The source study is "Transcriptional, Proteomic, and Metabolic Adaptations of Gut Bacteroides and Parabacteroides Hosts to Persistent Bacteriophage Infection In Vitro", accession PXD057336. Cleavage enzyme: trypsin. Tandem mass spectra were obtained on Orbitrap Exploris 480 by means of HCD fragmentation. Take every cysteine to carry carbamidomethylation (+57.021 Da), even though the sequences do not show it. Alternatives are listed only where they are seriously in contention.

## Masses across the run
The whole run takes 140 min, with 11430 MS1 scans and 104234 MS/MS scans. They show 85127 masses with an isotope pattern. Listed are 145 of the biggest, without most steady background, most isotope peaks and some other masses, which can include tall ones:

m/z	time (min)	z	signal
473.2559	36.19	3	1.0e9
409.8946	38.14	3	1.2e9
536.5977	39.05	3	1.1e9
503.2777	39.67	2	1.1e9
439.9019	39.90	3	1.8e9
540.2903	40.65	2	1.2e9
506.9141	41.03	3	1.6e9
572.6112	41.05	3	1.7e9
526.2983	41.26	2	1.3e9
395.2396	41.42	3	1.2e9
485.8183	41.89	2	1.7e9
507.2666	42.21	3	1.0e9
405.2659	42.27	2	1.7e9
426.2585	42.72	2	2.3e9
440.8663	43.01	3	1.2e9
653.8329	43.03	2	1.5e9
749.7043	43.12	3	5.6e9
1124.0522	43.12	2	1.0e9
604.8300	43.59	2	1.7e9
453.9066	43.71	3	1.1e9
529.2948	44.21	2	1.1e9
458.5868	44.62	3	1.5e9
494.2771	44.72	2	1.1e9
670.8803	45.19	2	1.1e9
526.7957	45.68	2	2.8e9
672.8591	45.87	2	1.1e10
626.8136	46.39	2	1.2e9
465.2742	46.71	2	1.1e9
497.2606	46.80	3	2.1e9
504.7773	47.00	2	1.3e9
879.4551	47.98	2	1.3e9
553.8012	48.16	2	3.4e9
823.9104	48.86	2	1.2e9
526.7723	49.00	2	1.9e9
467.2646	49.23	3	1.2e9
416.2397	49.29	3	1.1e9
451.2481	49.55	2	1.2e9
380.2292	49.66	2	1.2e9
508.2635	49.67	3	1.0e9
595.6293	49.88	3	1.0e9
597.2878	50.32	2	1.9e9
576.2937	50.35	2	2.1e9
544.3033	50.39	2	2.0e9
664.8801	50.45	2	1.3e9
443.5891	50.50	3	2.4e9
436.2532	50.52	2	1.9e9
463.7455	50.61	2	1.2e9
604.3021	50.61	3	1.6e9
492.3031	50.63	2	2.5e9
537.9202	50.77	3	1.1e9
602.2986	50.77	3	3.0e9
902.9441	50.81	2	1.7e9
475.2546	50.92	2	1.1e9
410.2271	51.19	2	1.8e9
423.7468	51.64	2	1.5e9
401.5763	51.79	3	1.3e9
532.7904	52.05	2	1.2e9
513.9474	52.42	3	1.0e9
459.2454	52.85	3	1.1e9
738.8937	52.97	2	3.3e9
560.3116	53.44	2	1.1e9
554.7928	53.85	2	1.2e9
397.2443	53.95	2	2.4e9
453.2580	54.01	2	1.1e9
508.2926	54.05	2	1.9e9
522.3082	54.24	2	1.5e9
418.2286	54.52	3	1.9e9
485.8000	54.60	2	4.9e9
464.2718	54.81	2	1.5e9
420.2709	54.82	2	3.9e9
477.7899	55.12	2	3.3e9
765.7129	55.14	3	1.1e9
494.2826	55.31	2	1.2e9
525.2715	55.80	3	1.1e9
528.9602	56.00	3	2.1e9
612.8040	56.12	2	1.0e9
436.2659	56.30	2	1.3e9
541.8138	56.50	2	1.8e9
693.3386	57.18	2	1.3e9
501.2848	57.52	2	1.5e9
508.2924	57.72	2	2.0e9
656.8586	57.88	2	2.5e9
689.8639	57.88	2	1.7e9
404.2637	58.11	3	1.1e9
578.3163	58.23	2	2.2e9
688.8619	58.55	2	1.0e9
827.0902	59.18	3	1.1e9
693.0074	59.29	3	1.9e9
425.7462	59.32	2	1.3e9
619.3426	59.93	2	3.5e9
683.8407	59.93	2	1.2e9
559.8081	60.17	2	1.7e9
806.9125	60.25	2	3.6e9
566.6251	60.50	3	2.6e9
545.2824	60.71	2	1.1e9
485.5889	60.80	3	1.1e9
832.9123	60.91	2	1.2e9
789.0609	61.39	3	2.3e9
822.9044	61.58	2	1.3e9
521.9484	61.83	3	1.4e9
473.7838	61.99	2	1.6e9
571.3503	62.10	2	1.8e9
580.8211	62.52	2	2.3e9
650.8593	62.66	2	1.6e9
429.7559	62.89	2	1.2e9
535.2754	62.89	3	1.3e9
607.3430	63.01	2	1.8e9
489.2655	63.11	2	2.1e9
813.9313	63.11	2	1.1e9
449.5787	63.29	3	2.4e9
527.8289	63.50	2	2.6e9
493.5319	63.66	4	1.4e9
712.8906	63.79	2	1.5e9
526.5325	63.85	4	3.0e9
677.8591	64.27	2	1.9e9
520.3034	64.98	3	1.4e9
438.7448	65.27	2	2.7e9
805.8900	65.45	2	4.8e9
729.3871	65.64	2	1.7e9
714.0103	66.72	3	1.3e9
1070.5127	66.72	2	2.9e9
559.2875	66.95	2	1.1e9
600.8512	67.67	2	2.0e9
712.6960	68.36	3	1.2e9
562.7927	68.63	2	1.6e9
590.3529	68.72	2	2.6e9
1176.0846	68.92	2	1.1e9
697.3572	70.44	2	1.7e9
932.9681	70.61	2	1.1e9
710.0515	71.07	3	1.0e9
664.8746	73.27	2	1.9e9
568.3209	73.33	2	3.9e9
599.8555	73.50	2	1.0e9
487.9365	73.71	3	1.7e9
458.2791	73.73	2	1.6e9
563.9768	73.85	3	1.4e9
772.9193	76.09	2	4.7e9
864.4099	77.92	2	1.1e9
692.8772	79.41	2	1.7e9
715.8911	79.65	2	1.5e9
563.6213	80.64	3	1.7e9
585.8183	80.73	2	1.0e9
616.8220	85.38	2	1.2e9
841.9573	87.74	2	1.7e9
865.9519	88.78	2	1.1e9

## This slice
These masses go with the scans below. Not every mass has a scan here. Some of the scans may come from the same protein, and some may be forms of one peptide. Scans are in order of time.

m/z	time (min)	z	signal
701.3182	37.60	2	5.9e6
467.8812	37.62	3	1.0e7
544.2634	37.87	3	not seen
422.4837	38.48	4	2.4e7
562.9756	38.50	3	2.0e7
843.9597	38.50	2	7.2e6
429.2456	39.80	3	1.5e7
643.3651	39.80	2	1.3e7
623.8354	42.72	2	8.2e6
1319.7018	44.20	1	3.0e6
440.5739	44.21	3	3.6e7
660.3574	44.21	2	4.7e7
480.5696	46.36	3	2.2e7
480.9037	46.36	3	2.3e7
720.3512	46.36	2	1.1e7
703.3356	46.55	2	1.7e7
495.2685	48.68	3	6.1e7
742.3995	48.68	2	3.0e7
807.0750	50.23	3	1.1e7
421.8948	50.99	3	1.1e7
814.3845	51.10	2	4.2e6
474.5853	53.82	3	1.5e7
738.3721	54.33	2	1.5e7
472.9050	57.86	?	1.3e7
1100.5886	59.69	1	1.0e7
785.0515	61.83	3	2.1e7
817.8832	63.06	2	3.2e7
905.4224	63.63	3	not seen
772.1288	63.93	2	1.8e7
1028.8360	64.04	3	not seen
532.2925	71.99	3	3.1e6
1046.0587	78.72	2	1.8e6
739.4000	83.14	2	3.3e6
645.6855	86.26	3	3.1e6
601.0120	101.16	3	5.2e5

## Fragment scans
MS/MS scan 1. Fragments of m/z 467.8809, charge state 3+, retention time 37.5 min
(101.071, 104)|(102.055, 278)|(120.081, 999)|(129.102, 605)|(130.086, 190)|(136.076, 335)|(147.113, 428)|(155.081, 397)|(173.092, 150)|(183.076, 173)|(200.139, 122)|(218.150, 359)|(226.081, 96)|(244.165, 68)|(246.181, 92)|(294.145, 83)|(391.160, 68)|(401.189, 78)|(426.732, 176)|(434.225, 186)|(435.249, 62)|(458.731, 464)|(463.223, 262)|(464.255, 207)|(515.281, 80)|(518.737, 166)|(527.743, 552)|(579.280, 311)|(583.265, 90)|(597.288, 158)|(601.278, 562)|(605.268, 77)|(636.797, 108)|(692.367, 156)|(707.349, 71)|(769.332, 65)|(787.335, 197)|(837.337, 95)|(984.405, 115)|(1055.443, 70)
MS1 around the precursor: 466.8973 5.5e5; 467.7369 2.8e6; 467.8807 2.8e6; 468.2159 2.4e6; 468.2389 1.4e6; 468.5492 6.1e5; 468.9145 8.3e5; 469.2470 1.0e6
Peak assignments: 102.055 a1, 120.081 immonium F, 129.102 y1-H2O, 130.086 y1-NH3, 136.076 immonium Y, 147.113 y1, 173.092 a2, 183.076 b2-H2O, 200.139 y2-H2O, 218.150 y2, 401.189 y10+++, 434.225 y4, 463.223 y8++, 518.737 y9-H2O++, 527.743 y9++, 579.280 y5-H2O, 597.288 y5, 601.278 y10++, 636.797 y11++, 769.332 y7, 787.335 b7-H2O, 1055.443 b9
Peptide matches:
1. EAFERGDYSEAK (confidence 99%)
Protein: Lipoprotein (DWX27_21285, A0AAQ0RQA5, Bacteroides intestinalis)

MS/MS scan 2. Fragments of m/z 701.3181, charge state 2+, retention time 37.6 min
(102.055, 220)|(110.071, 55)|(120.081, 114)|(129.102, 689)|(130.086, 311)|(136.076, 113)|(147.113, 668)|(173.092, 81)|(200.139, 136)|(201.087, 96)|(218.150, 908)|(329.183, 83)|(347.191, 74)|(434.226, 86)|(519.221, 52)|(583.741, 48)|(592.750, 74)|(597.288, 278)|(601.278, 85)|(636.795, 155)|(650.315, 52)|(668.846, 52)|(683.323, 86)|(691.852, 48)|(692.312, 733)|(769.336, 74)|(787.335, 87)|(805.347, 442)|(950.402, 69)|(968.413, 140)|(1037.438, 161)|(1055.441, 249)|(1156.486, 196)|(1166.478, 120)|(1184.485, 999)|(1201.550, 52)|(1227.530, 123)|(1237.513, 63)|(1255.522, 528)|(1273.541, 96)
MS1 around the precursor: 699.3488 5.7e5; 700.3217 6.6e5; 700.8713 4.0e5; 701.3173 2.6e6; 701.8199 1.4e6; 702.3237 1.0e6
The same neutral mass as scan 1, in a different charge state and at about the same time. Shared peaks include scan 1's b9, y1, y2, y4, y5, y7, y10++ and y11++.
Peak assignments: 102.055 a1, 120.081 immonium F, 129.102 y1-H2O, 130.086 y1-NH3, 136.076 immonium Y, 147.113 y1, 173.092 a2, 200.139 y2-H2O, 201.087 b2, 218.150 y2, 329.183 y3-H2O, 347.191 y3, 434.226 y4, 519.221 b9-H2O++, 583.741 b10-H2O++, 592.750 b10++, 597.288 y5, 601.278 y10++, 636.795 y11++, 692.312 precursor-H2O++, 769.336 y7, 787.335 b7-H2O, 805.347 b7, 950.402 b8-H2O, 968.413 b8, 1037.438 b9-H2O, 1055.441 b9, 1156.486 a10, 1166.478 b10-H2O, 1184.485 b10, 1201.550 y10, 1227.530 a11, 1237.513 b11-H2O, 1255.522 b11
Peptide matches:
1. EAFERGDYSEAK (confidence 99%)
Protein: Lipoprotein (DWX27_21285, A0AAQ0RQA5, Bacteroides intestinalis)

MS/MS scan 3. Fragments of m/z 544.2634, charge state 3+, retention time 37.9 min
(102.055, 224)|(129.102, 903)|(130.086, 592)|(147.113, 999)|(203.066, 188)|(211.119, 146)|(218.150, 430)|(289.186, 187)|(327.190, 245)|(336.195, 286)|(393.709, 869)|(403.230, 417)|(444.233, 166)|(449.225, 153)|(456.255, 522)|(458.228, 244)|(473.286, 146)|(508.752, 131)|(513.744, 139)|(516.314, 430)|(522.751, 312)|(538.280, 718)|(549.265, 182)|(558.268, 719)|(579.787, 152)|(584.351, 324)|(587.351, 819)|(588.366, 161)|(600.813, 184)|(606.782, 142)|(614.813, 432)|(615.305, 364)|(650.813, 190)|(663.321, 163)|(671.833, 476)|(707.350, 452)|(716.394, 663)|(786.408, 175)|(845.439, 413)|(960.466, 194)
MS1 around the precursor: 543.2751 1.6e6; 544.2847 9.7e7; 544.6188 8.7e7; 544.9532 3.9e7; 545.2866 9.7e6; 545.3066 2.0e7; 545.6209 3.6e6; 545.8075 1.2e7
Peak assignments: none made
Peptide matches: unknown
Seems to contain ions of: ARLDKSDEEAINAAK (3+), giving 147.113 y1, 218.150 y2, 289.186 y3, 403.230 y4, 456.255 b4, 516.314 y5, 584.351 b5, 587.351 y6, 716.394 y7, 786.408 b7, 845.439 y8, 960.466 y9

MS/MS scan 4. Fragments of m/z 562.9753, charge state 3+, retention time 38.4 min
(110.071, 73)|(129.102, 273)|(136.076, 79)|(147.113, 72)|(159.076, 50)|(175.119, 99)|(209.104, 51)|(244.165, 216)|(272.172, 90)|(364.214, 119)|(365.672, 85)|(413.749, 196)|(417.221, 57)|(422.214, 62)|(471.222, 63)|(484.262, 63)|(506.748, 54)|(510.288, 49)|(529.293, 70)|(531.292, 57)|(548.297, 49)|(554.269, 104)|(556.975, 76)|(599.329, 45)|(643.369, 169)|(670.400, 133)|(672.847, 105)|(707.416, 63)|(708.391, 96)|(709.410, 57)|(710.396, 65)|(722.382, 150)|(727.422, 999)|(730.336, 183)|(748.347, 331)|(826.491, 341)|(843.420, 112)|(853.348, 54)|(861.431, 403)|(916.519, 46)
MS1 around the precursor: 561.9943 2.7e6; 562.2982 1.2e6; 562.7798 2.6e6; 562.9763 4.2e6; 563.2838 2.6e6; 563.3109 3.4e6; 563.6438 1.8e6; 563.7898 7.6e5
Peak assignments: 129.102 y1-H2O, 147.113 y1, 159.076 b2, 244.165 y2, 364.214 y7++, 365.672 b8-H2O++, 413.749 y8++, 422.214 b9-H2O++, 510.288 y15+++, 529.293 y16+++, 556.975 precursor-H2O+++, 643.369 y13++, 670.400 y6, 672.847 b14++, 707.416 y14++, 710.396 y7-NH3, 722.382 b15++, 727.422 y7, 730.336 b8-H2O, 748.347 b8, 826.491 y8, 843.420 b9-H2O, 861.431 b9
Peptide matches:
1. TGDKGTTSLVGGNRVPK (confidence 99%)
Protein: Corrinoid adenosyltransferase (DWX27_17050, A0A3E4IQC7, Bacteroides intestinalis)

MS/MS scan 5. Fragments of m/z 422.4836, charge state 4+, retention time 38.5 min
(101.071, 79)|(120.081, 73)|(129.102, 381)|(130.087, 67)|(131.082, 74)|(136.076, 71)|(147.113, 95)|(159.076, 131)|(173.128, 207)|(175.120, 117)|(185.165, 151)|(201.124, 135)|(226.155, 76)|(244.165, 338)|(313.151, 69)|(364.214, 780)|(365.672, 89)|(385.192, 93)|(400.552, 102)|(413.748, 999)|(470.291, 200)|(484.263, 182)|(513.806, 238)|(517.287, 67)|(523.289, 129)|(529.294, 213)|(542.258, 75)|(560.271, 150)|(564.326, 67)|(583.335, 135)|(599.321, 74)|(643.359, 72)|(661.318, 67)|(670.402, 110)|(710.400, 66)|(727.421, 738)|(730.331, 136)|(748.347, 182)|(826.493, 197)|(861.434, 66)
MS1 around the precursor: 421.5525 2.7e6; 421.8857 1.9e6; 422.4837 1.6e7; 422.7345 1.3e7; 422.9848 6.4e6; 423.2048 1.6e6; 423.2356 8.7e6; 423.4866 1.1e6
Same neutral mass as scan 4, in a different charge state and at about the same time. The peaks in common include scan 4's y2, y6, y7, y7++, y8, y8++, y13++ and y16+++.
Peak assignments: 129.102 y1-H2O, 130.087 y1-NH3, 131.082 a2, 147.113 y1, 159.076 b2, 173.128 internal SL-CO, 201.124 internal SL, 226.155 y2-H2O, 244.165 y2, 364.214 y7++, 365.672 b8-H2O++, 385.192 internal GGNR, 413.748 y8++, 470.291 y9++, 513.806 y10++, 529.294 y16+++, 542.258 b6-H2O, 560.271 b6, 564.326 y11++, 643.359 y13++, 661.318 b7, 670.402 y6, 710.400 y7-NH3, 727.421 y7, 730.331 b8-H2O, 748.347 b8, 826.493 y8, 861.434 b9
Peptide matches:
1. TGDKGTTSLVGGNRVPK (confidence 99%)
Protein: Corrinoid adenosyltransferase (DWX27_17050, A0A3E4IQC7, Bacteroides intestinalis)

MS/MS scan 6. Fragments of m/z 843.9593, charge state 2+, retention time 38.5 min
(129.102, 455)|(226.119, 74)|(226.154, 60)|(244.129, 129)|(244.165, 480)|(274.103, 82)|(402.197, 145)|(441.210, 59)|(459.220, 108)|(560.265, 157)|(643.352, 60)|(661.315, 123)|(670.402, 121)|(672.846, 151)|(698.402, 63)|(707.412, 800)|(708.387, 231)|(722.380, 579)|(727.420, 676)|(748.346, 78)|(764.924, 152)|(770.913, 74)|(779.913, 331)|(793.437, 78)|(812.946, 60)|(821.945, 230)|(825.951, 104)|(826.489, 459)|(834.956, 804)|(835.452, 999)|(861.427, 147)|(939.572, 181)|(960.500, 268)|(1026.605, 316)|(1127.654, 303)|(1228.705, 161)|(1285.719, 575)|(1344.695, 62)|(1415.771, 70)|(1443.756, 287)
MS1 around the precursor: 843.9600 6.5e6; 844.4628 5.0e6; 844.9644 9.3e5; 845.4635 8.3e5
Same neutral mass as scan 4, at another charge and at about the same time. Shared peaks include scan 4's b9, b14++, b15++, y2, y6, y7, y8 and y14++.
Peak assignments: 129.102 y1-H2O, 226.154 y2-H2O, 244.129 internal DK, 244.165 y2, 274.103 b3, 402.197 b4, 441.210 b5-H2O, 459.220 b5, 560.265 b6, 661.315 b7, 670.402 y6, 672.846 b14++, 698.402 y14-H2O++, 707.412 y14++, 722.380 b15++, 727.420 y7, 748.346 b8, 764.924 y15++, 770.913 b16++, 793.437 y16++, 826.489 y8, 834.956 precursor-H2O++, 835.452 precursor-NH3++, 861.427 b9, 939.572 y9, 960.500 b10, 1026.605 y10, 1127.654 y11, 1228.705 y12, 1285.719 y13, 1344.695 b14, 1443.756 b15
Peptide matches:
1. TGDKGTTSLVGGNRVPK (confidence 99%)
Protein: Corrinoid adenosyltransferase (DWX27_17050, A0A3E4IQC7, Bacteroides intestinalis)

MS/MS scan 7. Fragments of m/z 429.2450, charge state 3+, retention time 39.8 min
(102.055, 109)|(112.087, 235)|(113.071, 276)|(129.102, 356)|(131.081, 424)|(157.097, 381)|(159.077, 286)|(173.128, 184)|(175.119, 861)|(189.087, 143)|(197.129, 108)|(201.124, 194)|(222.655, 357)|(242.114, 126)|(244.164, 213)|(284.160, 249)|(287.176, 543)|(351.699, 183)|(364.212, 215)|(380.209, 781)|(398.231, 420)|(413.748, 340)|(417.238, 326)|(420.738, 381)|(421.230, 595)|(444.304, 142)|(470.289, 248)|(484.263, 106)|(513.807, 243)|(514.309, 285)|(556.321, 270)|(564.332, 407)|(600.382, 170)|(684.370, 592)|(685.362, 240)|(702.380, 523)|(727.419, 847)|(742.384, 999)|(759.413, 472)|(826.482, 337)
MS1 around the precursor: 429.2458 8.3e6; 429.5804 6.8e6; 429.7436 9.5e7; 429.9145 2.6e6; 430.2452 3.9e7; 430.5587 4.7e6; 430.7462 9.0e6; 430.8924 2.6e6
Relative to scan 6, the neutral mass is about 401.19 Da lighter. Shared peaks include scan 6's y2, y7 and y8. Moved by the same mass, divided by the ion's charge: that scan's b6 to 159.077 (b2 here), y15++ to 564.332 (y11++ here).
Peak assignments: 112.087 immonium R-NH3, 129.102 y1-H2O, 131.081 a2, 159.077 b2, 242.114 b3-H2O, 244.164 y2, 364.212 y7++, 413.748 y8++, 470.289 y9++, 513.807 y10++, 514.309 y10++ 13C, 564.332 y11++, 727.419 y7, 826.482 y8
Peptide matches:
1. GTTSLVGGNRVPK (confidence 99%)
Protein: Corrinoid adenosyltransferase (DWX27_17050, A0A3E4IQC7, Bacteroides intestinalis)

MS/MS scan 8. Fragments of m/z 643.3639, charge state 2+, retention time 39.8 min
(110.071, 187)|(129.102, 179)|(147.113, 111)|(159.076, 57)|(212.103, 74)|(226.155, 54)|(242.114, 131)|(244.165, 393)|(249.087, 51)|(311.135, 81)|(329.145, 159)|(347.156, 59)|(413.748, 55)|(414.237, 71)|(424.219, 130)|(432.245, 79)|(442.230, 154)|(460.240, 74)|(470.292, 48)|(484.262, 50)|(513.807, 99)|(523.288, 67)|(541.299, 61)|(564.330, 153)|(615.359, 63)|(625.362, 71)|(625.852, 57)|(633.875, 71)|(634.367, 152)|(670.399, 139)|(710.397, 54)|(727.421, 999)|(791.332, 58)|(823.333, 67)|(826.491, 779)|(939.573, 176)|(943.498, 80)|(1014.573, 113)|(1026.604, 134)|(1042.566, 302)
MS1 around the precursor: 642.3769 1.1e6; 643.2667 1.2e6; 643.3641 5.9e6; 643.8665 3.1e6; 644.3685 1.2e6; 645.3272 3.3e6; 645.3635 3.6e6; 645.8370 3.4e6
Same neutral mass as scan 7, at another charge and at about the same time. Recurring here: that scan's b2, y2, y7, y8, y8++, y9++, y10++ and y11++.
Peak assignments: 129.102 y1-H2O, 147.113 y1, 159.076 b2, 226.155 y2-H2O, 242.114 b3-H2O, 244.165 y2, 329.145 b4-H2O, 347.156 b4, 413.748 y8++, 432.245 a5, 442.230 b5-H2O, 460.240 b5, 470.292 y9++, 513.807 y10++, 541.299 b6-H2O, 564.330 y11++, 670.399 y6, 710.397 y7-NH3, 727.421 y7, 826.491 y8, 939.573 y9, 943.498 b10, 1014.573 a11, 1026.604 y10, 1042.566 b11
Peptide matches:
1. GTTSLVGGNRVPK (confidence 99%)
Protein: Corrinoid adenosyltransferase (DWX27_17050, A0A3E4IQC7, Bacteroides intestinalis)

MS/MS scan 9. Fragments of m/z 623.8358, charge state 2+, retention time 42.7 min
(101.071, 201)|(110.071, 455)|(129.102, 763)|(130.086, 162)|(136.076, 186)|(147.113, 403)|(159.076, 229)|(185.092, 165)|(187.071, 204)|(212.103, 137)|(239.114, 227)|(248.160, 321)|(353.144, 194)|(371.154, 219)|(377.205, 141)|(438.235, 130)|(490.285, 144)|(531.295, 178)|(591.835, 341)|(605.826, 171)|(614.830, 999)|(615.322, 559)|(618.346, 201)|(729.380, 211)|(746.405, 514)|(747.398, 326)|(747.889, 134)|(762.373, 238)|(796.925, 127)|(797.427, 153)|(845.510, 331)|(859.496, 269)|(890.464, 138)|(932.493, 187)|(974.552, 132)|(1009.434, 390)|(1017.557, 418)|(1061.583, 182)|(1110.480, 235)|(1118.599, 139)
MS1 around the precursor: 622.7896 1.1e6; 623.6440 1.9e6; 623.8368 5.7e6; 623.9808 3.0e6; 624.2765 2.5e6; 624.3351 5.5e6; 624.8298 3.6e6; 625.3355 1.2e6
Peak assignments: 101.071 a1, 129.102 y1-H2O, 130.086 y1-NH3, 147.113 y1, 159.076 internal TG, 212.103 b2-H2O, 248.160 y2, 371.154 b4-NH3, 377.205 y3, 490.285 y4, 614.830 precursor-H2O++, 615.322 precursor-NH3++, 618.346 y5, 729.380 y6-NH3, 746.405 y6, 859.496 y7, 1017.557 y9, 1118.599 y10
Peptide matches:
1. QTGTIQQIETK (confidence 99%)
Protein: TonB-dependent Receptor Plug Domain protein (BILFYP9_03597, A0A6N2WM74, Bacteroides intestinalis)

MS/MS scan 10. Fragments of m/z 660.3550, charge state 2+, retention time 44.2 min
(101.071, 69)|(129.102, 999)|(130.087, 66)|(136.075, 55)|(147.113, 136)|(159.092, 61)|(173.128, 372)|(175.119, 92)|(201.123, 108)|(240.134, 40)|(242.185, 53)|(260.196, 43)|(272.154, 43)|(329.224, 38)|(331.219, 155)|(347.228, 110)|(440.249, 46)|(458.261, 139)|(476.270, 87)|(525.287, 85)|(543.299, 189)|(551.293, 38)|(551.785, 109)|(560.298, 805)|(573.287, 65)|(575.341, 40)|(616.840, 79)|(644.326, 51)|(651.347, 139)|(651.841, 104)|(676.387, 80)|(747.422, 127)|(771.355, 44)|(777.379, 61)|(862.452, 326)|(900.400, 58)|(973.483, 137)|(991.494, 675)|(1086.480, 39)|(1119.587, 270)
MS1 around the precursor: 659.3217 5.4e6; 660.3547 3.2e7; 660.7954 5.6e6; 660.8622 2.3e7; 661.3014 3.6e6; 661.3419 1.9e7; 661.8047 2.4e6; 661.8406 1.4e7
Peak assignments: 129.102 y1-H2O, 130.087 y1-NH3, 147.113 y1, 173.128 a2, 201.123 b2, 242.185 y2-H2O, 260.196 y2, 347.228 y3, 440.249 b4-H2O, 458.261 b4, 476.270 y4, 551.293 y10-H2O++, 551.785 y10-NH3++, 560.298 y10++, 573.287 b5, 575.341 y5, 616.840 y11++, 644.326 b6, 651.347 precursor-H2O++, 651.841 precursor-NH3++, 676.387 y6, 747.422 y7, 862.452 y8, 973.483 b9, 991.494 y9, 1119.587 y10
Peptide matches:
1. SLKEDATVESLK (confidence 99%)
Protein: LysM peptidoglycan-binding domain-containing protein (DWX27_09635, A0A3E4I4A0, Bacteroides intestinalis)

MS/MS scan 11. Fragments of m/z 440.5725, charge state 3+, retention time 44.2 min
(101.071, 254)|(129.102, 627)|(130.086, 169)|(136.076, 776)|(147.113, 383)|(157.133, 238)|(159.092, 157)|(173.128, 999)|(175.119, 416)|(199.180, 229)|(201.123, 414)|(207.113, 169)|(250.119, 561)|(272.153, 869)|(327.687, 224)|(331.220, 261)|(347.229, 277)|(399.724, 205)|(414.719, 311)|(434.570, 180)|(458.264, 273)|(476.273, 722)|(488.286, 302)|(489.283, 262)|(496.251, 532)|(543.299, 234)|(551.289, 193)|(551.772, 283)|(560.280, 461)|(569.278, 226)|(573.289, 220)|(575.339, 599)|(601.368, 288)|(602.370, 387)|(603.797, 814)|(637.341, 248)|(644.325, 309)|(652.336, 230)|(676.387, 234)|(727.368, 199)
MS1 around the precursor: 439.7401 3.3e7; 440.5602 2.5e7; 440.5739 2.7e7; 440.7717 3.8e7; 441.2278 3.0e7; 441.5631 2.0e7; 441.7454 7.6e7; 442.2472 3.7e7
Same neutral mass as scan 10, at another charge and at about the same time. The peaks in common include that scan's b4, b5, b6, y1, y3, y4, y5 and y6.
Peak assignments: 129.102 y1-H2O, 130.086 y1-NH3, 147.113 y1, 173.128 a2, 201.123 b2, 347.229 y3, 434.570 precursor-H2O+++, 458.264 b4, 476.273 y4, 496.251 y9++, 551.289 y10-H2O++, 573.289 b5, 575.339 y5, 644.325 b6, 676.387 y6, 727.368 b7-H2O
Peptide matches:
1. SLKEDATVESLK (confidence 99%)
Protein: LysM peptidoglycan-binding domain-containing protein (DWX27_09635, A0A3E4I4A0, Bacteroides intestinalis)

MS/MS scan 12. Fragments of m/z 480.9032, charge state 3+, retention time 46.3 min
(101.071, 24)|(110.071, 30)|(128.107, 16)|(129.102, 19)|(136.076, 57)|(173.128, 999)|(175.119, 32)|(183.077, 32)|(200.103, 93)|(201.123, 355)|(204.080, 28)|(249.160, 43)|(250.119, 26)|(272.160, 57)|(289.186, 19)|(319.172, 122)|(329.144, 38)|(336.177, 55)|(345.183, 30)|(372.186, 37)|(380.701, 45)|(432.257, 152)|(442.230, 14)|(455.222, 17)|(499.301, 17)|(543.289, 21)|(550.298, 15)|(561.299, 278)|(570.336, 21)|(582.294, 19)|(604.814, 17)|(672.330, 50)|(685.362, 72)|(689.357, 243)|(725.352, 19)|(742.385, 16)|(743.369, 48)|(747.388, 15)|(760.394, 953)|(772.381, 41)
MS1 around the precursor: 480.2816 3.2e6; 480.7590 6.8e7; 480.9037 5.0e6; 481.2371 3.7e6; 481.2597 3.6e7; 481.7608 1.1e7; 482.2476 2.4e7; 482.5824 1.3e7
Peak assignments: 110.071 immonium H, 175.119 y1, 204.080 a2, 455.222 y7++, 561.299 y9++, 604.814 y10++, 772.381 y6
Peptide matches:
1. CASVIHPEEIER picked at isotope +1 (confidence 65%)
Protein: Corrinoid adenosyltransferase (DWX27_17050, A0A3E4IQC7, Bacteroides intestinalis), if the peptide is right

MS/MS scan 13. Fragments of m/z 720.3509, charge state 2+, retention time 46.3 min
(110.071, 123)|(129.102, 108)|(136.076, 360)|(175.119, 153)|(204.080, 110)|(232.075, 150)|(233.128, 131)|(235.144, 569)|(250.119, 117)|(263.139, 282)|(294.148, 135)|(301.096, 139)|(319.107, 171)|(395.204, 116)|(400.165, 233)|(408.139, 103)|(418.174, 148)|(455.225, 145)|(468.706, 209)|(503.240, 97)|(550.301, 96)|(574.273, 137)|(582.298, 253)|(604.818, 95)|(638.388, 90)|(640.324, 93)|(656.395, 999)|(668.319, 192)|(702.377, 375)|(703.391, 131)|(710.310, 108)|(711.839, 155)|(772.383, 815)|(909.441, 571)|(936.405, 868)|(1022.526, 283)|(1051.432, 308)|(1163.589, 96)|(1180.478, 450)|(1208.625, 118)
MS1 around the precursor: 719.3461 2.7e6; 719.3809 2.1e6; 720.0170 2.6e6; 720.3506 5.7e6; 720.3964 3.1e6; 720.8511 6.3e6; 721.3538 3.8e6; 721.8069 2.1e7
Peak assignments: 110.071 immonium H, 175.119 y1, 204.080 a2, 232.075 b2, 301.096 b3-H2O, 319.107 b3, 400.165 b4-H2O, 418.174 b4, 455.225 y7++, 604.818 y10++, 640.324 a6, 668.319 b6, 711.839 precursor-NH3++, 772.383 y6, 909.441 y7, 1022.526 y8, 1208.625 y10
Peptide matches:
1. CASVIHPEEIER (confidence 99%)
Protein: Corrinoid adenosyltransferase (DWX27_17050, A0A3E4IQC7, Bacteroides intestinalis)

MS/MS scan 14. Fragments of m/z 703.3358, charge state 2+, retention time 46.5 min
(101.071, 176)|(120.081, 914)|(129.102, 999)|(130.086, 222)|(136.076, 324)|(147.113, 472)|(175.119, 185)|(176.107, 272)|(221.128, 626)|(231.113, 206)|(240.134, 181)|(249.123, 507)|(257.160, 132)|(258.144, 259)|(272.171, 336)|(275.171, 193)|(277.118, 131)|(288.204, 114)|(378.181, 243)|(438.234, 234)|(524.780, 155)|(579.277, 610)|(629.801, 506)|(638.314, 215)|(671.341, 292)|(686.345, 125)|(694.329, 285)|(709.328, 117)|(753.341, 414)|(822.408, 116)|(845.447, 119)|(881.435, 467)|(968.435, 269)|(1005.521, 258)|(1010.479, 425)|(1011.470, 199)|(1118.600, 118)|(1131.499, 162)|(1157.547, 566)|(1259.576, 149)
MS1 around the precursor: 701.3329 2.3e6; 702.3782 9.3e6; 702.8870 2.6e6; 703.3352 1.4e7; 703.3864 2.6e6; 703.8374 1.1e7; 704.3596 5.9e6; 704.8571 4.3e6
Peak assignments: 101.071 immonium Q, 120.081 immonium F, 129.102 y1-H2O, 130.086 y1-NH3, 136.076 immonium Y, 147.113 y1, 221.128 a2, 231.113 b2-H2O, 249.123 b2, 257.160 y2-H2O, 258.144 y2-NH3, 275.171 y2, 277.118 internal FE, 378.181 b3-H2O, 438.234 y3, 579.277 y9++, 629.801 y10++, 638.314 y5, 694.329 precursor-H2O++, 753.341 y6, 881.435 y7, 968.435 b8, 1010.479 y8, 1131.499 b9, 1157.547 y9
Peptide matches:
1. FTFEKDAEYQK (confidence 99%)
Protein: Lipoprotein (DWX27_21285, A0AAQ0RQA5, Bacteroides intestinalis)

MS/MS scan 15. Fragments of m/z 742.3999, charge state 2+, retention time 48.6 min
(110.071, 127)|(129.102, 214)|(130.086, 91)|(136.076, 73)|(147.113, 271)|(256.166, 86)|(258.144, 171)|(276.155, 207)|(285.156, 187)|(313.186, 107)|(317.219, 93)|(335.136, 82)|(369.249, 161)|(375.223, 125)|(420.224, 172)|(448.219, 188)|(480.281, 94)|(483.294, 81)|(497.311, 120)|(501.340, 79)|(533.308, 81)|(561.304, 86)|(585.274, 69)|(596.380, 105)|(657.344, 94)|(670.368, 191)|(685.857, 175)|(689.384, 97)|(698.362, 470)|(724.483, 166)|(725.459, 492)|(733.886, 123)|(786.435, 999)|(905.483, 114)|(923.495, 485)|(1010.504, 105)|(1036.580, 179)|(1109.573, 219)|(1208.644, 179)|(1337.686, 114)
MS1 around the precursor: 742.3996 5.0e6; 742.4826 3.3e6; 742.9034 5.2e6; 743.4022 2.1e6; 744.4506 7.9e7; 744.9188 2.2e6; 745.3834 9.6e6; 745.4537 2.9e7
Peak assignments: 110.071 immonium H, 129.102 y1-H2O, 130.086 y1-NH3, 136.076 immonium Y, 147.113 y1, 258.144 y2-H2O, 276.155 y2, 285.156 b3, 335.136 internal GNY, 375.223 y3, 420.224 a4, 448.219 b4, 533.308 a5, 561.304 b5, 657.344 y11++, 670.368 a6, 685.857 y12++, 689.384 y6, 698.362 b6, 733.886 precursor-NH3++, 786.435 y7, 905.483 y8-H2O, 923.495 y8, 1010.504 b9, 1036.580 y9, 1109.573 b10, 1208.644 b11, 1337.686 b12
Peptide matches:
1. IGNYLHPSQVVEK (confidence 99%)
Protein: Lipoprotein (DWX27_21285, A0AAQ0RQA5, Bacteroides intestinalis)

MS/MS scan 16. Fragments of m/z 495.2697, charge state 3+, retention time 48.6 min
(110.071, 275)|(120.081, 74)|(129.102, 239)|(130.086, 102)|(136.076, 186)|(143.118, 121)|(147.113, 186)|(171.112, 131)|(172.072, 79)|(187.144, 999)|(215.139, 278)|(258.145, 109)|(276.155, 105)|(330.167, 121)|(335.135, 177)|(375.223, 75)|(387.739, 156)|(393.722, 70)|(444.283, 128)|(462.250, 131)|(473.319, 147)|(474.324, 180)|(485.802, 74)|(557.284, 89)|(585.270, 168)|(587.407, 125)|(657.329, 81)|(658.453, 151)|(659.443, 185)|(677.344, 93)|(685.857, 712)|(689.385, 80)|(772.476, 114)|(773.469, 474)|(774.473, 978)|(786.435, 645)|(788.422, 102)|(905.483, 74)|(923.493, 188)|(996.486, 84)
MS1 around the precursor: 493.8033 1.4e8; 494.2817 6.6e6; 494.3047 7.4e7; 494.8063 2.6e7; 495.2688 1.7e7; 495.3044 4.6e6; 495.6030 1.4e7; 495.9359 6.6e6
The same neutral mass as scan 15, at another charge and at about the same time. The peaks in common include that scan's y1, y2, y3, y6, y7, y8 and y12++.
Peak assignments: 110.071 immonium H, 129.102 y1-H2O, 130.086 y1-NH3, 136.076 immonium Y, 143.118 a2, 147.113 y1, 171.112 b2, 258.145 y2-H2O, 276.155 y2, 335.135 internal GNY, 375.223 y3, 393.722 y7++, 462.250 y8++, 677.344 y12-NH3++, 685.857 y12++, 689.385 y6, 786.435 y7, 905.483 y8-H2O, 923.493 y8
Peptide matches:
1. IGNYLHPSQVVEK (confidence 99%)
Protein: Lipoprotein (DWX27_21285, A0AAQ0RQA5, Bacteroides intestinalis)

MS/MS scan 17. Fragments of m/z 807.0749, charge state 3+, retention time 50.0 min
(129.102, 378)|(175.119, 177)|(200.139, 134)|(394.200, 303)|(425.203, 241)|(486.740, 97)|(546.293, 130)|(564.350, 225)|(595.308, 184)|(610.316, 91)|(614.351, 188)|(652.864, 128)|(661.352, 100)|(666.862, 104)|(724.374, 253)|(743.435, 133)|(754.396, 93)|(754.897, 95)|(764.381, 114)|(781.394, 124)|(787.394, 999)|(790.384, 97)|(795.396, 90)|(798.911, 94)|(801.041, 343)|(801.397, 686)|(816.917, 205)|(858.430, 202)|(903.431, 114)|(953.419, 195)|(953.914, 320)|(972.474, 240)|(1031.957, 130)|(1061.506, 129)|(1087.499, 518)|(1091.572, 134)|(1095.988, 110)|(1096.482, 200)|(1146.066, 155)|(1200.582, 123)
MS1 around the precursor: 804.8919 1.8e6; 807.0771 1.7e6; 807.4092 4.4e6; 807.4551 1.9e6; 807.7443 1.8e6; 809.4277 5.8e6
Peak assignments: none made
Peptide matches: no reliable match

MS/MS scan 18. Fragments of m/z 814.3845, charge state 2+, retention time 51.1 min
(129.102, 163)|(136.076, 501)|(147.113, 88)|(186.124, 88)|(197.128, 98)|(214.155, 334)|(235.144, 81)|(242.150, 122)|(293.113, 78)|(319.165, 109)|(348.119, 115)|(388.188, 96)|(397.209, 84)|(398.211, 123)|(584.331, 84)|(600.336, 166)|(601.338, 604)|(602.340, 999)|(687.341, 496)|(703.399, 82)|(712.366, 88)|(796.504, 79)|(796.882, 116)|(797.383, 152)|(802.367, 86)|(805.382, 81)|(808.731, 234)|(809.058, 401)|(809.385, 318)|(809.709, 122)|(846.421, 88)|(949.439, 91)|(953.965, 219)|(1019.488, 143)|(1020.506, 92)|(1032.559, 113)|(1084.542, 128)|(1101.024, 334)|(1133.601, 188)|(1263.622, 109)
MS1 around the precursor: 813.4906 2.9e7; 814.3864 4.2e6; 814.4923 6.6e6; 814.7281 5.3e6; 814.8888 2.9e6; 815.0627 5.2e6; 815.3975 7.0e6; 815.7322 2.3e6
Peak assignments: 129.102 y1-H2O, 136.076 immonium Y, 147.113 y1, 348.119 b3-H2O, 703.399 y6, 805.382 precursor-H2O++, 1032.559 y9, 1133.601 y10
Peptide matches:
1. DSYETTDLGEKIEK (confidence 90%)
Protein: Lipoprotein (DWX27_21285, A0AAQ0RQA5, Bacteroides intestinalis)

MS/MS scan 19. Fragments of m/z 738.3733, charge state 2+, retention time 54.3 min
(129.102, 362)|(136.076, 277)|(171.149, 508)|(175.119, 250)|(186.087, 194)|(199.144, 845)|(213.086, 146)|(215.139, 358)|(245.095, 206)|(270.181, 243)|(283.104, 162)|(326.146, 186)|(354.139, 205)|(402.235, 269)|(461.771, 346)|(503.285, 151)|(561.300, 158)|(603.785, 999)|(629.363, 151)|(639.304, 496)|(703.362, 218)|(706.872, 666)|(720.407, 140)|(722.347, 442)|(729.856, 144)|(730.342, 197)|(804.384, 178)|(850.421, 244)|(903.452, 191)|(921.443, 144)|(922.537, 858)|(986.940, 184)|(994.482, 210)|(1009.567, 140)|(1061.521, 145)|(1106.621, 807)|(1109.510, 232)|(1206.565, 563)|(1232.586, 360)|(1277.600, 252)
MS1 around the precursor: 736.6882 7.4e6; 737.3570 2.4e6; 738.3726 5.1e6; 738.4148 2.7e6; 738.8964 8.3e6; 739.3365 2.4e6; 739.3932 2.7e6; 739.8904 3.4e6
Peak assignments: 129.102 y1-H2O, 171.149 a2, 199.144 b2, 213.086 internal PD, 270.181 b3, 402.235 y4, 503.285 y5, 603.785 y12++, 639.304 y13++, 703.362 y7, 729.856 precursor-NH3++, 994.482 y10, 1109.510 y11, 1206.565 y12, 1277.600 y13
Peptide matches:
1. VVAPDGSFAETPASK (confidence 99%)
Protein: Lipoprotein (DWX27_21285, A0AAQ0RQA5, Bacteroides intestinalis)
Likely co-fragmented peptide: GGAANPSPPVGPALGSK (2+), giving 186.087 b3, 629.363 y7, 922.537 y10, 1009.567 y11, 1106.621 y12

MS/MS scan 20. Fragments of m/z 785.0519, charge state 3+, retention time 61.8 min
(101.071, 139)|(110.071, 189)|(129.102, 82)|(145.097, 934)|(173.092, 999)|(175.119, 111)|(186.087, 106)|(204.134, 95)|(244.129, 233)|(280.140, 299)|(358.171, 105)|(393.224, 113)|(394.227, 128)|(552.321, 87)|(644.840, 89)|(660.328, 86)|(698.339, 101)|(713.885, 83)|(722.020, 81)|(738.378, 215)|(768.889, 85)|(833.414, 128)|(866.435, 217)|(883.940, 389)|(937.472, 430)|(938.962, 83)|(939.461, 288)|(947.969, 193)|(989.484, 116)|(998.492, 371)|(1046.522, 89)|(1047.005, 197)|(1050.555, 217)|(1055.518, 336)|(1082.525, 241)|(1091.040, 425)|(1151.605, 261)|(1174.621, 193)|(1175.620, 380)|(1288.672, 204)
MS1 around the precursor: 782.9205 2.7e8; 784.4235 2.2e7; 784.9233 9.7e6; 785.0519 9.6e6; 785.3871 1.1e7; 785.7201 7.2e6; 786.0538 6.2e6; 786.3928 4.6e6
Peak assignments: 101.071 immonium Q, 110.071 immonium H, 145.097 a2, 173.092 b2, 175.119 y1, 186.087 internal AN, 244.129 b3, 358.171 b4, 644.840 y11++, 738.378 y6, 768.889 y13++, 833.414 y14++, 866.435 y7, 883.940 y15++, 937.472 y8, 938.962 y16-H2O++, 939.461 y16-NH3++, 947.969 y16++, 989.484 y17-H2O++, 998.492 y17++, 1047.005 y18-NH3++, 1050.555 y9, 1055.518 y18++, 1082.525 y19-NH3++, 1091.040 y19++, 1151.605 y10, 1288.672 y11
Peptide matches:
1. TAANTQTETFHTIAQGETLYR (confidence 99%)
Protein: LysM peptidoglycan-binding domain-containing protein (DWX27_09635, A0A3E4I4A0, Bacteroides intestinalis)

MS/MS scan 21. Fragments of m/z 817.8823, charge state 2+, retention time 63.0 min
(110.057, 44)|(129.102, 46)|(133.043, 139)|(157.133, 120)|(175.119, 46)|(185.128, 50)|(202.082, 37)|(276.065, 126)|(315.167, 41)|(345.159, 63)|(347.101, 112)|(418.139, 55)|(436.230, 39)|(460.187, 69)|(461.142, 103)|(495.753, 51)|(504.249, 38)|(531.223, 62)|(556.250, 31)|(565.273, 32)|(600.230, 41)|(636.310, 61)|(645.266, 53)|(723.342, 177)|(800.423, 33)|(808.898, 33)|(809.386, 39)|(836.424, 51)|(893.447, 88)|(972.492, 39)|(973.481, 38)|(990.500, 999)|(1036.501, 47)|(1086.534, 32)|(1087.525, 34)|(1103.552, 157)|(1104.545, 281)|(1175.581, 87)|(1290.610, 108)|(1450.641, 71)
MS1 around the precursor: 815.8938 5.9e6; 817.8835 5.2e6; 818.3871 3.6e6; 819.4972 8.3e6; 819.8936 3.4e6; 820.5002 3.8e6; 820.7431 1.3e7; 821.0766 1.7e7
Peak assignments: 133.043 immonium C(cam), 157.133 a2, 175.119 y1, 185.128 b2, 276.065 internal CD, 345.159 b3, 347.101 internal CDA, 436.230 y3, 460.187 b4, 461.142 internal CDAN, 495.753 y9++, 531.223 b5, 565.273 y4, 636.310 y5, 645.266 b6, 723.342 y6, 836.424 y7, 893.447 y8, 972.492 y9-H2O, 973.481 y9-NH3, 990.500 y9, 1086.534 y10-H2O, 1087.525 y10-NH3, 1104.545 y10, 1175.581 y11, 1290.610 y12, 1450.641 y13
Peptide matches:
1. AICDANPGLSAENFR (confidence 99%)
Protein: LysM peptidoglycan-binding domain-containing protein (DWX27_09635, A0A3E4I4A0, Bacteroides intestinalis)

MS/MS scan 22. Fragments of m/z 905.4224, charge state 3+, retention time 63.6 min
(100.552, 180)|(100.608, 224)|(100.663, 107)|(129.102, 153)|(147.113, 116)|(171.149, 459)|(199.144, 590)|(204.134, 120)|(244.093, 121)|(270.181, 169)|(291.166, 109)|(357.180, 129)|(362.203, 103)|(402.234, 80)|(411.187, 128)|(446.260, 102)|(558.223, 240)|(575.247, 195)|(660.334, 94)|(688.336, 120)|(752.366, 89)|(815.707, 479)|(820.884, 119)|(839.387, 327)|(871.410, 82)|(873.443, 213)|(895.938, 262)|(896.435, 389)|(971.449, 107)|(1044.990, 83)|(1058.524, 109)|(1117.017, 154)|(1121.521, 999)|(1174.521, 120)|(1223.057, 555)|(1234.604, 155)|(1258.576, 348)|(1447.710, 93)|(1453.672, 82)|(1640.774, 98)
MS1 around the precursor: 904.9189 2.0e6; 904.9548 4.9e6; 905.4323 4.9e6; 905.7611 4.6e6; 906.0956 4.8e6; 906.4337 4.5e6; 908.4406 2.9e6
Relative to scan 19, the neutral mass is about 1238.51 Da heavier. Shared peaks include that scan's b2 and b3. Shifted by that mass, divided by the ion's charge: scan 19's y4 to 1640.774 (y15 here), y12++ to 1223.057 (y23++ here), y13++ to 1258.576 (y24++ here).
Peak assignments: 129.102 y1-H2O, 147.113 y1, 171.149 a2, 199.144 b2, 270.181 b3, 446.260 y4, 815.707 y23+++, 820.884 y15++, 839.387 y24+++, 871.410 y16++, 971.449 y18++, 1044.990 y19++, 1117.017 y21++, 1174.521 y22++, 1223.057 y23++, 1258.576 y24++, 1640.774 y15
Peptide matches:
1. VVAPDGSFAETPASKDSYETTDLGEK (confidence 90%)
Protein: Lipoprotein (DWX27_21285, A0AAQ0RQA5, Bacteroides intestinalis)
Likely co-fragmented peptide: QDIAM(ox)LPAGNDYSQAAK (2+), giving 244.093 b2, 575.247 b5, 688.336 b6, 1121.521 y11, 1234.604 y12

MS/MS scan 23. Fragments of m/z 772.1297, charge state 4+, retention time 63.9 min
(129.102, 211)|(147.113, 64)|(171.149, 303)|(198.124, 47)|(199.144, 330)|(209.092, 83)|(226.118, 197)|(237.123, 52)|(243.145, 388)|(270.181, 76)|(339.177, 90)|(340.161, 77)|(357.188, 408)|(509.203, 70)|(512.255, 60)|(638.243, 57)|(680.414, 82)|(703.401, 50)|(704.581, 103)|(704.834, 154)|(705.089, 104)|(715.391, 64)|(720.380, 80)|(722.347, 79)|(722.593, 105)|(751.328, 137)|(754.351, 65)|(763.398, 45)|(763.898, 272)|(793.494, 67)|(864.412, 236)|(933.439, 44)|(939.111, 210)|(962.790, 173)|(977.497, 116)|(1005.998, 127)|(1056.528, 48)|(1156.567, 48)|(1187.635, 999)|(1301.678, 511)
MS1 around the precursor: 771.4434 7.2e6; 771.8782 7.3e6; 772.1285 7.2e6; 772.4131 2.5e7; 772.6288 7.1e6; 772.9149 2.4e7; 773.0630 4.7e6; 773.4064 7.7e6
Peak assignments: 129.102 y1-H2O, 147.113 y1, 171.149 a2, 199.144 b2, 270.181 b3, 703.401 y6, 704.581 y26++++, 704.834 y26++++ 13C, 705.089 y26++++ 13C2, 722.347 y27++++, 722.593 y27++++ 13C, 939.111 y26+++, 962.790 y27+++, 1005.998 y18++, 1056.528 y19++, 1156.567 y21++
Peptide matches:
1. VVAPDGSFAETPASKDSYETTDLGEKIEK picked at isotope +1 (confidence 90%)
Protein: Lipoprotein (DWX27_21285, A0AAQ0RQA5, Bacteroides intestinalis)

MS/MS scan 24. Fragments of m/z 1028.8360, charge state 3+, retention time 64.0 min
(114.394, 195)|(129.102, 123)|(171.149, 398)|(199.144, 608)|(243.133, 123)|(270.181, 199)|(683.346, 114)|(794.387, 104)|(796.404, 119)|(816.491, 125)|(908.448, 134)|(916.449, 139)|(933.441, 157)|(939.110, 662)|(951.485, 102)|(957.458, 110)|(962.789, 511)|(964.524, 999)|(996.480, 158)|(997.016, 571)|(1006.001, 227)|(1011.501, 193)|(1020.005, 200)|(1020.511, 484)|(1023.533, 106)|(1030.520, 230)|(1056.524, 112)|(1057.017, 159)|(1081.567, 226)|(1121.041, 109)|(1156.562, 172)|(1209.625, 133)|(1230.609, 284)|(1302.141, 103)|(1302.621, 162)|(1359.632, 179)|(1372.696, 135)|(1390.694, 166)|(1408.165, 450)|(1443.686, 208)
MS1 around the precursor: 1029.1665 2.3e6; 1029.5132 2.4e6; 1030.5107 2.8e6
Compared with scan 22, this peptide measures about 370.24 Da heavier. The peaks in common include scan 22's b2 and b3. Shifted by that mass, divided by the ion's charge: that scan's y4 to 816.491 (y7 here), y15++ to 1006.001 (y18++ here), y16++ to 1056.524 (y19++ here), y18++ to 1156.562 (y21++ here), y21++ to 1302.141 (y24++ here).
Peak assignments: 129.102 y1-H2O, 171.149 a2, 199.144 b2, 270.181 b3, 816.491 y7, 939.110 y26+++, 957.458 y17++, 962.789 y27+++, 1006.001 y18++, 1056.524 y19++, 1057.017 y19++ 13C, 1121.041 y20++, 1156.562 y21++, 1302.141 y24++, 1359.632 y25++, 1408.165 y26++, 1443.686 y27++
Peptide matches:
1. VVAPDGSFAETPASKDSYETTDLGEKIEK (confidence 90%)
Protein: Lipoprotein (DWX27_21285, A0AAQ0RQA5, Bacteroides intestinalis)
Likely co-fragmented peptide: EILDTNYQGEVINHDVAK (2+), giving 243.133 b2, 683.346 y6, 1081.567 y10, 1209.625 y11, 1372.696 y12

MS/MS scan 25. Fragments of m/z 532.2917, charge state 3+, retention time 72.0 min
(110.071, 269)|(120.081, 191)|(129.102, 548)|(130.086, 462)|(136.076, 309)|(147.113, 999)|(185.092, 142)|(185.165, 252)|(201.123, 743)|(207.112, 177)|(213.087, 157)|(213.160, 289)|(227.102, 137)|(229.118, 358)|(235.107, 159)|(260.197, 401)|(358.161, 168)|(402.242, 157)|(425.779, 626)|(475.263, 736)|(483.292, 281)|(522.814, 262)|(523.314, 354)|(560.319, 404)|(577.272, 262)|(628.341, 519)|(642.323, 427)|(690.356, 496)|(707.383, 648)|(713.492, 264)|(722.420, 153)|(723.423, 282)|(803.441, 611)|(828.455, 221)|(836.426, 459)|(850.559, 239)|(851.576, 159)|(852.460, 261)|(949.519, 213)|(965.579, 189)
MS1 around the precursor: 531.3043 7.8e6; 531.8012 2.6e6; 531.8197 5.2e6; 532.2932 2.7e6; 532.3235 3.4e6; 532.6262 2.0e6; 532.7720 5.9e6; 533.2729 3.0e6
Peak assignments: 120.081 immonium F, 185.165 a2, 213.160 b2, 628.341 b12-H2O++, 642.323 y11++
Peptide matches:
1. LVVPFSSKDNSVFR (confidence 60%)
Protein: LysM peptidoglycan-binding domain-containing protein (DWX27_09635, A0A3E4I4A0, Bacteroides intestinalis), if the peptide is right
Likely co-fragmented peptide: DLEFGTGGLR (2+), giving 229.118 b2, 358.161 b3, 560.319 y6, 707.383 y7, 836.426 y8

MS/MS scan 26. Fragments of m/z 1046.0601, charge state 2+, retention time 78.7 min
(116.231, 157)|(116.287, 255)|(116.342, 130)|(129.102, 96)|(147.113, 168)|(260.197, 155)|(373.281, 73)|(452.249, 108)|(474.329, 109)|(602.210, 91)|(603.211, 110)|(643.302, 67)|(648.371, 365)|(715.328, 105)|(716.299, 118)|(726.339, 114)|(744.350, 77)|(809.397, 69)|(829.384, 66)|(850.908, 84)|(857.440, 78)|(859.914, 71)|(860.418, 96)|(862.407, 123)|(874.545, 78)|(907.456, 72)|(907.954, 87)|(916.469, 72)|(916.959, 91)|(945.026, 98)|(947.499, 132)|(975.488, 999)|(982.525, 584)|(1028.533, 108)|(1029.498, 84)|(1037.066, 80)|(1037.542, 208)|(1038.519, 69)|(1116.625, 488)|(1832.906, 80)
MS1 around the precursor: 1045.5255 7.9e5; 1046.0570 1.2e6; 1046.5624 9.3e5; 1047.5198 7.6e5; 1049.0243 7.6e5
Peak assignments: 129.102 y1-H2O, 147.113 y1, 260.197 y2, 373.281 y3, 474.329 y4, 809.397 b15++, 850.908 b16-H2O++, 859.914 b16++, 860.418 b16++ 13C, 862.407 b7, 907.456 b17-H2O++, 907.954 b17-NH3++, 916.469 b17++, 945.026 y17++, 947.499 a8, 975.488 b8, 1037.542 precursor-NH3++, 1116.625 y11
Peptide matches:
1. SDRENIFIPTSGSNVTLLK (confidence 45%)
2. SDRENIFIPTSGSNVTLIK (confidence 45%)
Protein: LysM peptidoglycan-binding domain-containing protein (DWX27_09635, A0A3E4I4A0, Bacteroides intestinalis)

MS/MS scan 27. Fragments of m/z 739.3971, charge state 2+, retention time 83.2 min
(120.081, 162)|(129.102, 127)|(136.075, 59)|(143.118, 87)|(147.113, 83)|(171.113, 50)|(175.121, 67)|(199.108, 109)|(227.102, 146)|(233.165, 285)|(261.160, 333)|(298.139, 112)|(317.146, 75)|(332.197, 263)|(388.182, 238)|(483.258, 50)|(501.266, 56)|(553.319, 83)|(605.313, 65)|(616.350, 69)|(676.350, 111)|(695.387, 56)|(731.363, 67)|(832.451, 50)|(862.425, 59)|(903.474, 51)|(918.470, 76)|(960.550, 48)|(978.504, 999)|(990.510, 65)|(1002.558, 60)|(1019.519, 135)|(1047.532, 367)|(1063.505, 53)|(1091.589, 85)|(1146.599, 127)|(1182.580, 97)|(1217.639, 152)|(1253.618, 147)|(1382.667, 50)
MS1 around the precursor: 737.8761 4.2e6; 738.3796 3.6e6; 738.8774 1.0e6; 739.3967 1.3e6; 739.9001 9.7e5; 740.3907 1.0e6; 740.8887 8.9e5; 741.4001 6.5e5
Peak assignments: 120.081 immonium F, 129.102 y1-H2O, 147.113 y1, 233.165 a2, 261.160 b2, 332.197 b3, 605.313 y5, 676.350 y6, 903.474 y8, 990.510 y9, 1047.532 y10, 1146.599 y11, 1217.639 y12
Peptide matches:
1. LFAVGSNLATDLEK (confidence 99%)
Protein: Corrinoid adenosyltransferase (DWX27_17050, A0A3E4IQC7, Bacteroides intestinalis)
Likely co-fragmented peptide: TTNALPGEFPYLR (2+), giving 175.121 y1, 317.146 b3, 388.182 b4, 501.266 b5, 695.387 y5, 978.504 y8, 1091.589 y9

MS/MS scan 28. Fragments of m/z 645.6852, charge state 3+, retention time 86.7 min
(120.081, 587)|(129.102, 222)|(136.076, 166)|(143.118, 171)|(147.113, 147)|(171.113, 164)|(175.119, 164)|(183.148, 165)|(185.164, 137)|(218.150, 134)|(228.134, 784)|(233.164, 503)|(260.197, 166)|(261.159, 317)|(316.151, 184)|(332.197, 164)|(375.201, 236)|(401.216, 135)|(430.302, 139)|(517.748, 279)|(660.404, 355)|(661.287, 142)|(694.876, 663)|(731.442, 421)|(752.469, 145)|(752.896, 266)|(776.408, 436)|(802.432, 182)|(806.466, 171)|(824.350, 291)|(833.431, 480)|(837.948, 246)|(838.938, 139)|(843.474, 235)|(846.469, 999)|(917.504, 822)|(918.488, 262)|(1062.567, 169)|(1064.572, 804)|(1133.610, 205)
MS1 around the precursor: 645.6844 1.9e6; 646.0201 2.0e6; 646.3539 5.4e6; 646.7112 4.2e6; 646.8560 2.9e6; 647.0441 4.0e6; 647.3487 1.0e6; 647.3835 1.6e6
Relative to scan 27, the neutral mass is about 457.25 Da heavier. Shared peaks include scan 27's b2, b3 and y1. Shifted by that mass: scan 27's y5 to 1062.567 (y9 here), y6 to 1133.610 (y10 here).
Peak assignments: 120.081 immonium F, 129.102 y1-H2O, 147.113 y1, 233.164 a2, 260.197 y2, 261.159 b2, 332.197 b3, 752.896 y14++, 837.948 y16++, 1062.567 y9, 1133.610 y10
Peptide matches:
1. LFAVGSNLATDLEKTDLK (confidence 90%)
Protein: Corrinoid adenosyltransferase (DWX27_17050, A0A3E4IQC7, Bacteroides intestinalis)
Likely co-fragmented peptide: LNFADASTALLR (2+), giving 175.119 y1, 228.134 b2, 375.201 b3, 660.404 y6, 731.442 y7, 846.469 y8, 917.504 y9, 1064.572 y10

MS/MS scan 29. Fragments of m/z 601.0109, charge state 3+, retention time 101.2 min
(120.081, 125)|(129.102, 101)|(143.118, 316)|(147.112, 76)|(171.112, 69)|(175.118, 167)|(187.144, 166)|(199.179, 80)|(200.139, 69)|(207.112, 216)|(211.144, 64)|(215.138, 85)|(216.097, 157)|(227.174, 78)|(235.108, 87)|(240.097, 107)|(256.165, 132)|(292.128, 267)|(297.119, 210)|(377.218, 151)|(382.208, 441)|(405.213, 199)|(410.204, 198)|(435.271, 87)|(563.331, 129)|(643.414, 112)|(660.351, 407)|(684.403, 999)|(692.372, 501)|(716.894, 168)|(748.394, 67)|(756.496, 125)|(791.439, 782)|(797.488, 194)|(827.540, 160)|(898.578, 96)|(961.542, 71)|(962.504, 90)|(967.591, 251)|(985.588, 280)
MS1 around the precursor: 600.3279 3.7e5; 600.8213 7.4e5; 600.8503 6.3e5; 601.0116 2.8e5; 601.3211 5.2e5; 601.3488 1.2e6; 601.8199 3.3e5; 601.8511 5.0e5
Peak assignments: 120.081 immonium F, 175.118 y1, 256.165 b3, 660.351 y12++, 716.894 y13++, 748.394 y7
Peptide matches:
1. AALILPFLDVSKSEAAR (confidence 90%)
Protein: LysM peptidoglycan-binding domain-containing protein (DWX27_09635, A0A3E4I4A0, Bacteroides intestinalis)
Likely co-fragmented peptide: SFGLIPEIIGR (2+), giving 235.108 b2, 292.128 b3, 405.213 b4, 684.403 y6, 797.488 y7, 967.591 y9

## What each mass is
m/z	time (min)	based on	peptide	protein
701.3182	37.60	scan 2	EAFERGDYSEAK	Lipoprotein (A0AAQ0RQA5)
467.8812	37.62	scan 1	EAFERGDYSEAK	Lipoprotein (A0AAQ0RQA5)
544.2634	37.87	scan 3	unlabelled	-
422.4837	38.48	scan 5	TGDKGTTSLVGGNRVPK	Corrinoid adenosyltransferase (A0A3E4IQC7)
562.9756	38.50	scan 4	TGDKGTTSLVGGNRVPK	Corrinoid adenosyltransferase (A0A3E4IQC7)
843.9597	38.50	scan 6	TGDKGTTSLVGGNRVPK	Corrinoid adenosyltransferase (A0A3E4IQC7)
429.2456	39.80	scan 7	GTTSLVGGNRVPK	Corrinoid adenosyltransferase (A0A3E4IQC7)
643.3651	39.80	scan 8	GTTSLVGGNRVPK	Corrinoid adenosyltransferase (A0A3E4IQC7)
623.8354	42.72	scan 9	QTGTIQQIETK	TonB-dependent Receptor Plug Domain protein (A0A6N2WM74)
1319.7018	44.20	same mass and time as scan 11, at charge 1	SLKEDATVESLK	LysM peptidoglycan-binding domain-containing protein (A0A3E4I4A0)
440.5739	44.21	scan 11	SLKEDATVESLK	LysM peptidoglycan-binding domain-containing protein (A0A3E4I4A0)
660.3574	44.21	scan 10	SLKEDATVESLK	LysM peptidoglycan-binding domain-containing protein (A0A3E4I4A0)
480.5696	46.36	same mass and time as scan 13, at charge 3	CASVIHPEEIER	Corrinoid adenosyltransferase (A0A3E4IQC7)
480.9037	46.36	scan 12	CASVIHPEEIER picked at isotope +1 (uncertain)	Corrinoid adenosyltransferase (A0A3E4IQC7), if the peptide is right
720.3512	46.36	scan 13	CASVIHPEEIER	Corrinoid adenosyltransferase (A0A3E4IQC7)
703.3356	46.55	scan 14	FTFEKDAEYQK	Lipoprotein (A0AAQ0RQA5)
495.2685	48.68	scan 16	IGNYLHPSQVVEK	Lipoprotein (A0AAQ0RQA5)
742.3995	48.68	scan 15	IGNYLHPSQVVEK	Lipoprotein (A0AAQ0RQA5)
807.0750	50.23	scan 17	unlabelled	-
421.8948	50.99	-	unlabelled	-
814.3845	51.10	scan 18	DSYETTDLGEKIEK	Lipoprotein (A0AAQ0RQA5)
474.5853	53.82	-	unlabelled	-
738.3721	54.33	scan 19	VVAPDGSFAETPASK	Lipoprotein (A0AAQ0RQA5)
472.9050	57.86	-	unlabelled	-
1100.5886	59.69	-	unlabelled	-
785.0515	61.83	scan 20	TAANTQTETFHTIAQGETLYR	LysM peptidoglycan-binding domain-containing protein (A0A3E4I4A0)
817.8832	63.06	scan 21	AICDANPGLSAENFR	LysM peptidoglycan-binding domain-containing protein (A0A3E4I4A0)
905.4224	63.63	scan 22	VVAPDGSFAETPASKDSYETTDLGEK	Lipoprotein (A0AAQ0RQA5)
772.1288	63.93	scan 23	VVAPDGSFAETPASKDSYETTDLGEKIEK picked at isotope +1	Lipoprotein (A0AAQ0RQA5)
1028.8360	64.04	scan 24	VVAPDGSFAETPASKDSYETTDLGEKIEK	Lipoprotein (A0AAQ0RQA5)
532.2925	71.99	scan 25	LVVPFSSKDNSVFR (uncertain)	LysM peptidoglycan-binding domain-containing protein (A0A3E4I4A0), if the peptide is right
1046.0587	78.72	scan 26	SDRENIFIPTSGSNVTLLK (I or L uncertain)	LysM peptidoglycan-binding domain-containing protein (A0A3E4I4A0)
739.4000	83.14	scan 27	LFAVGSNLATDLEK	Corrinoid adenosyltransferase (A0A3E4IQC7)
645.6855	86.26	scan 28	LFAVGSNLATDLEKTDLK	Corrinoid adenosyltransferase (A0A3E4IQC7)
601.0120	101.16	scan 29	AALILPFLDVSKSEAAR	LysM peptidoglycan-binding domain-containing protein (A0A3E4I4A0)

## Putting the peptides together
- Scans 1, 2, 14, 15, 16, 18, 19, 22, 23 and 24: 7 peptides of Lipoprotein (DWX27_21285, A0AAQ0RQA5, Bacteroides intestinalis). These scans cover residues 33-44, 101-124 and 160-188 of its 275 residues.
- Scans 4, 5, 6, 7, 8, 13, 27 and 28: 5 peptides of Corrinoid adenosyltransferase (DWX27_17050, A0A3E4IQC7, Bacteroides intestinalis). These scans cover residues 7-23 and 64-93 of its 184 residues. Scan 12 may belong here too.
- Scans 10, 11, 20, 21, 26 and 29: 5 peptides of LysM peptidoglycan-binding domain-containing protein (DWX27_09635, A0A3E4I4A0, Bacteroides intestinalis). These scans cover residues 76-96, 107-121, 243-259, 409-420 and 425-443 of its 592 residues. Scan 25 may belong here too.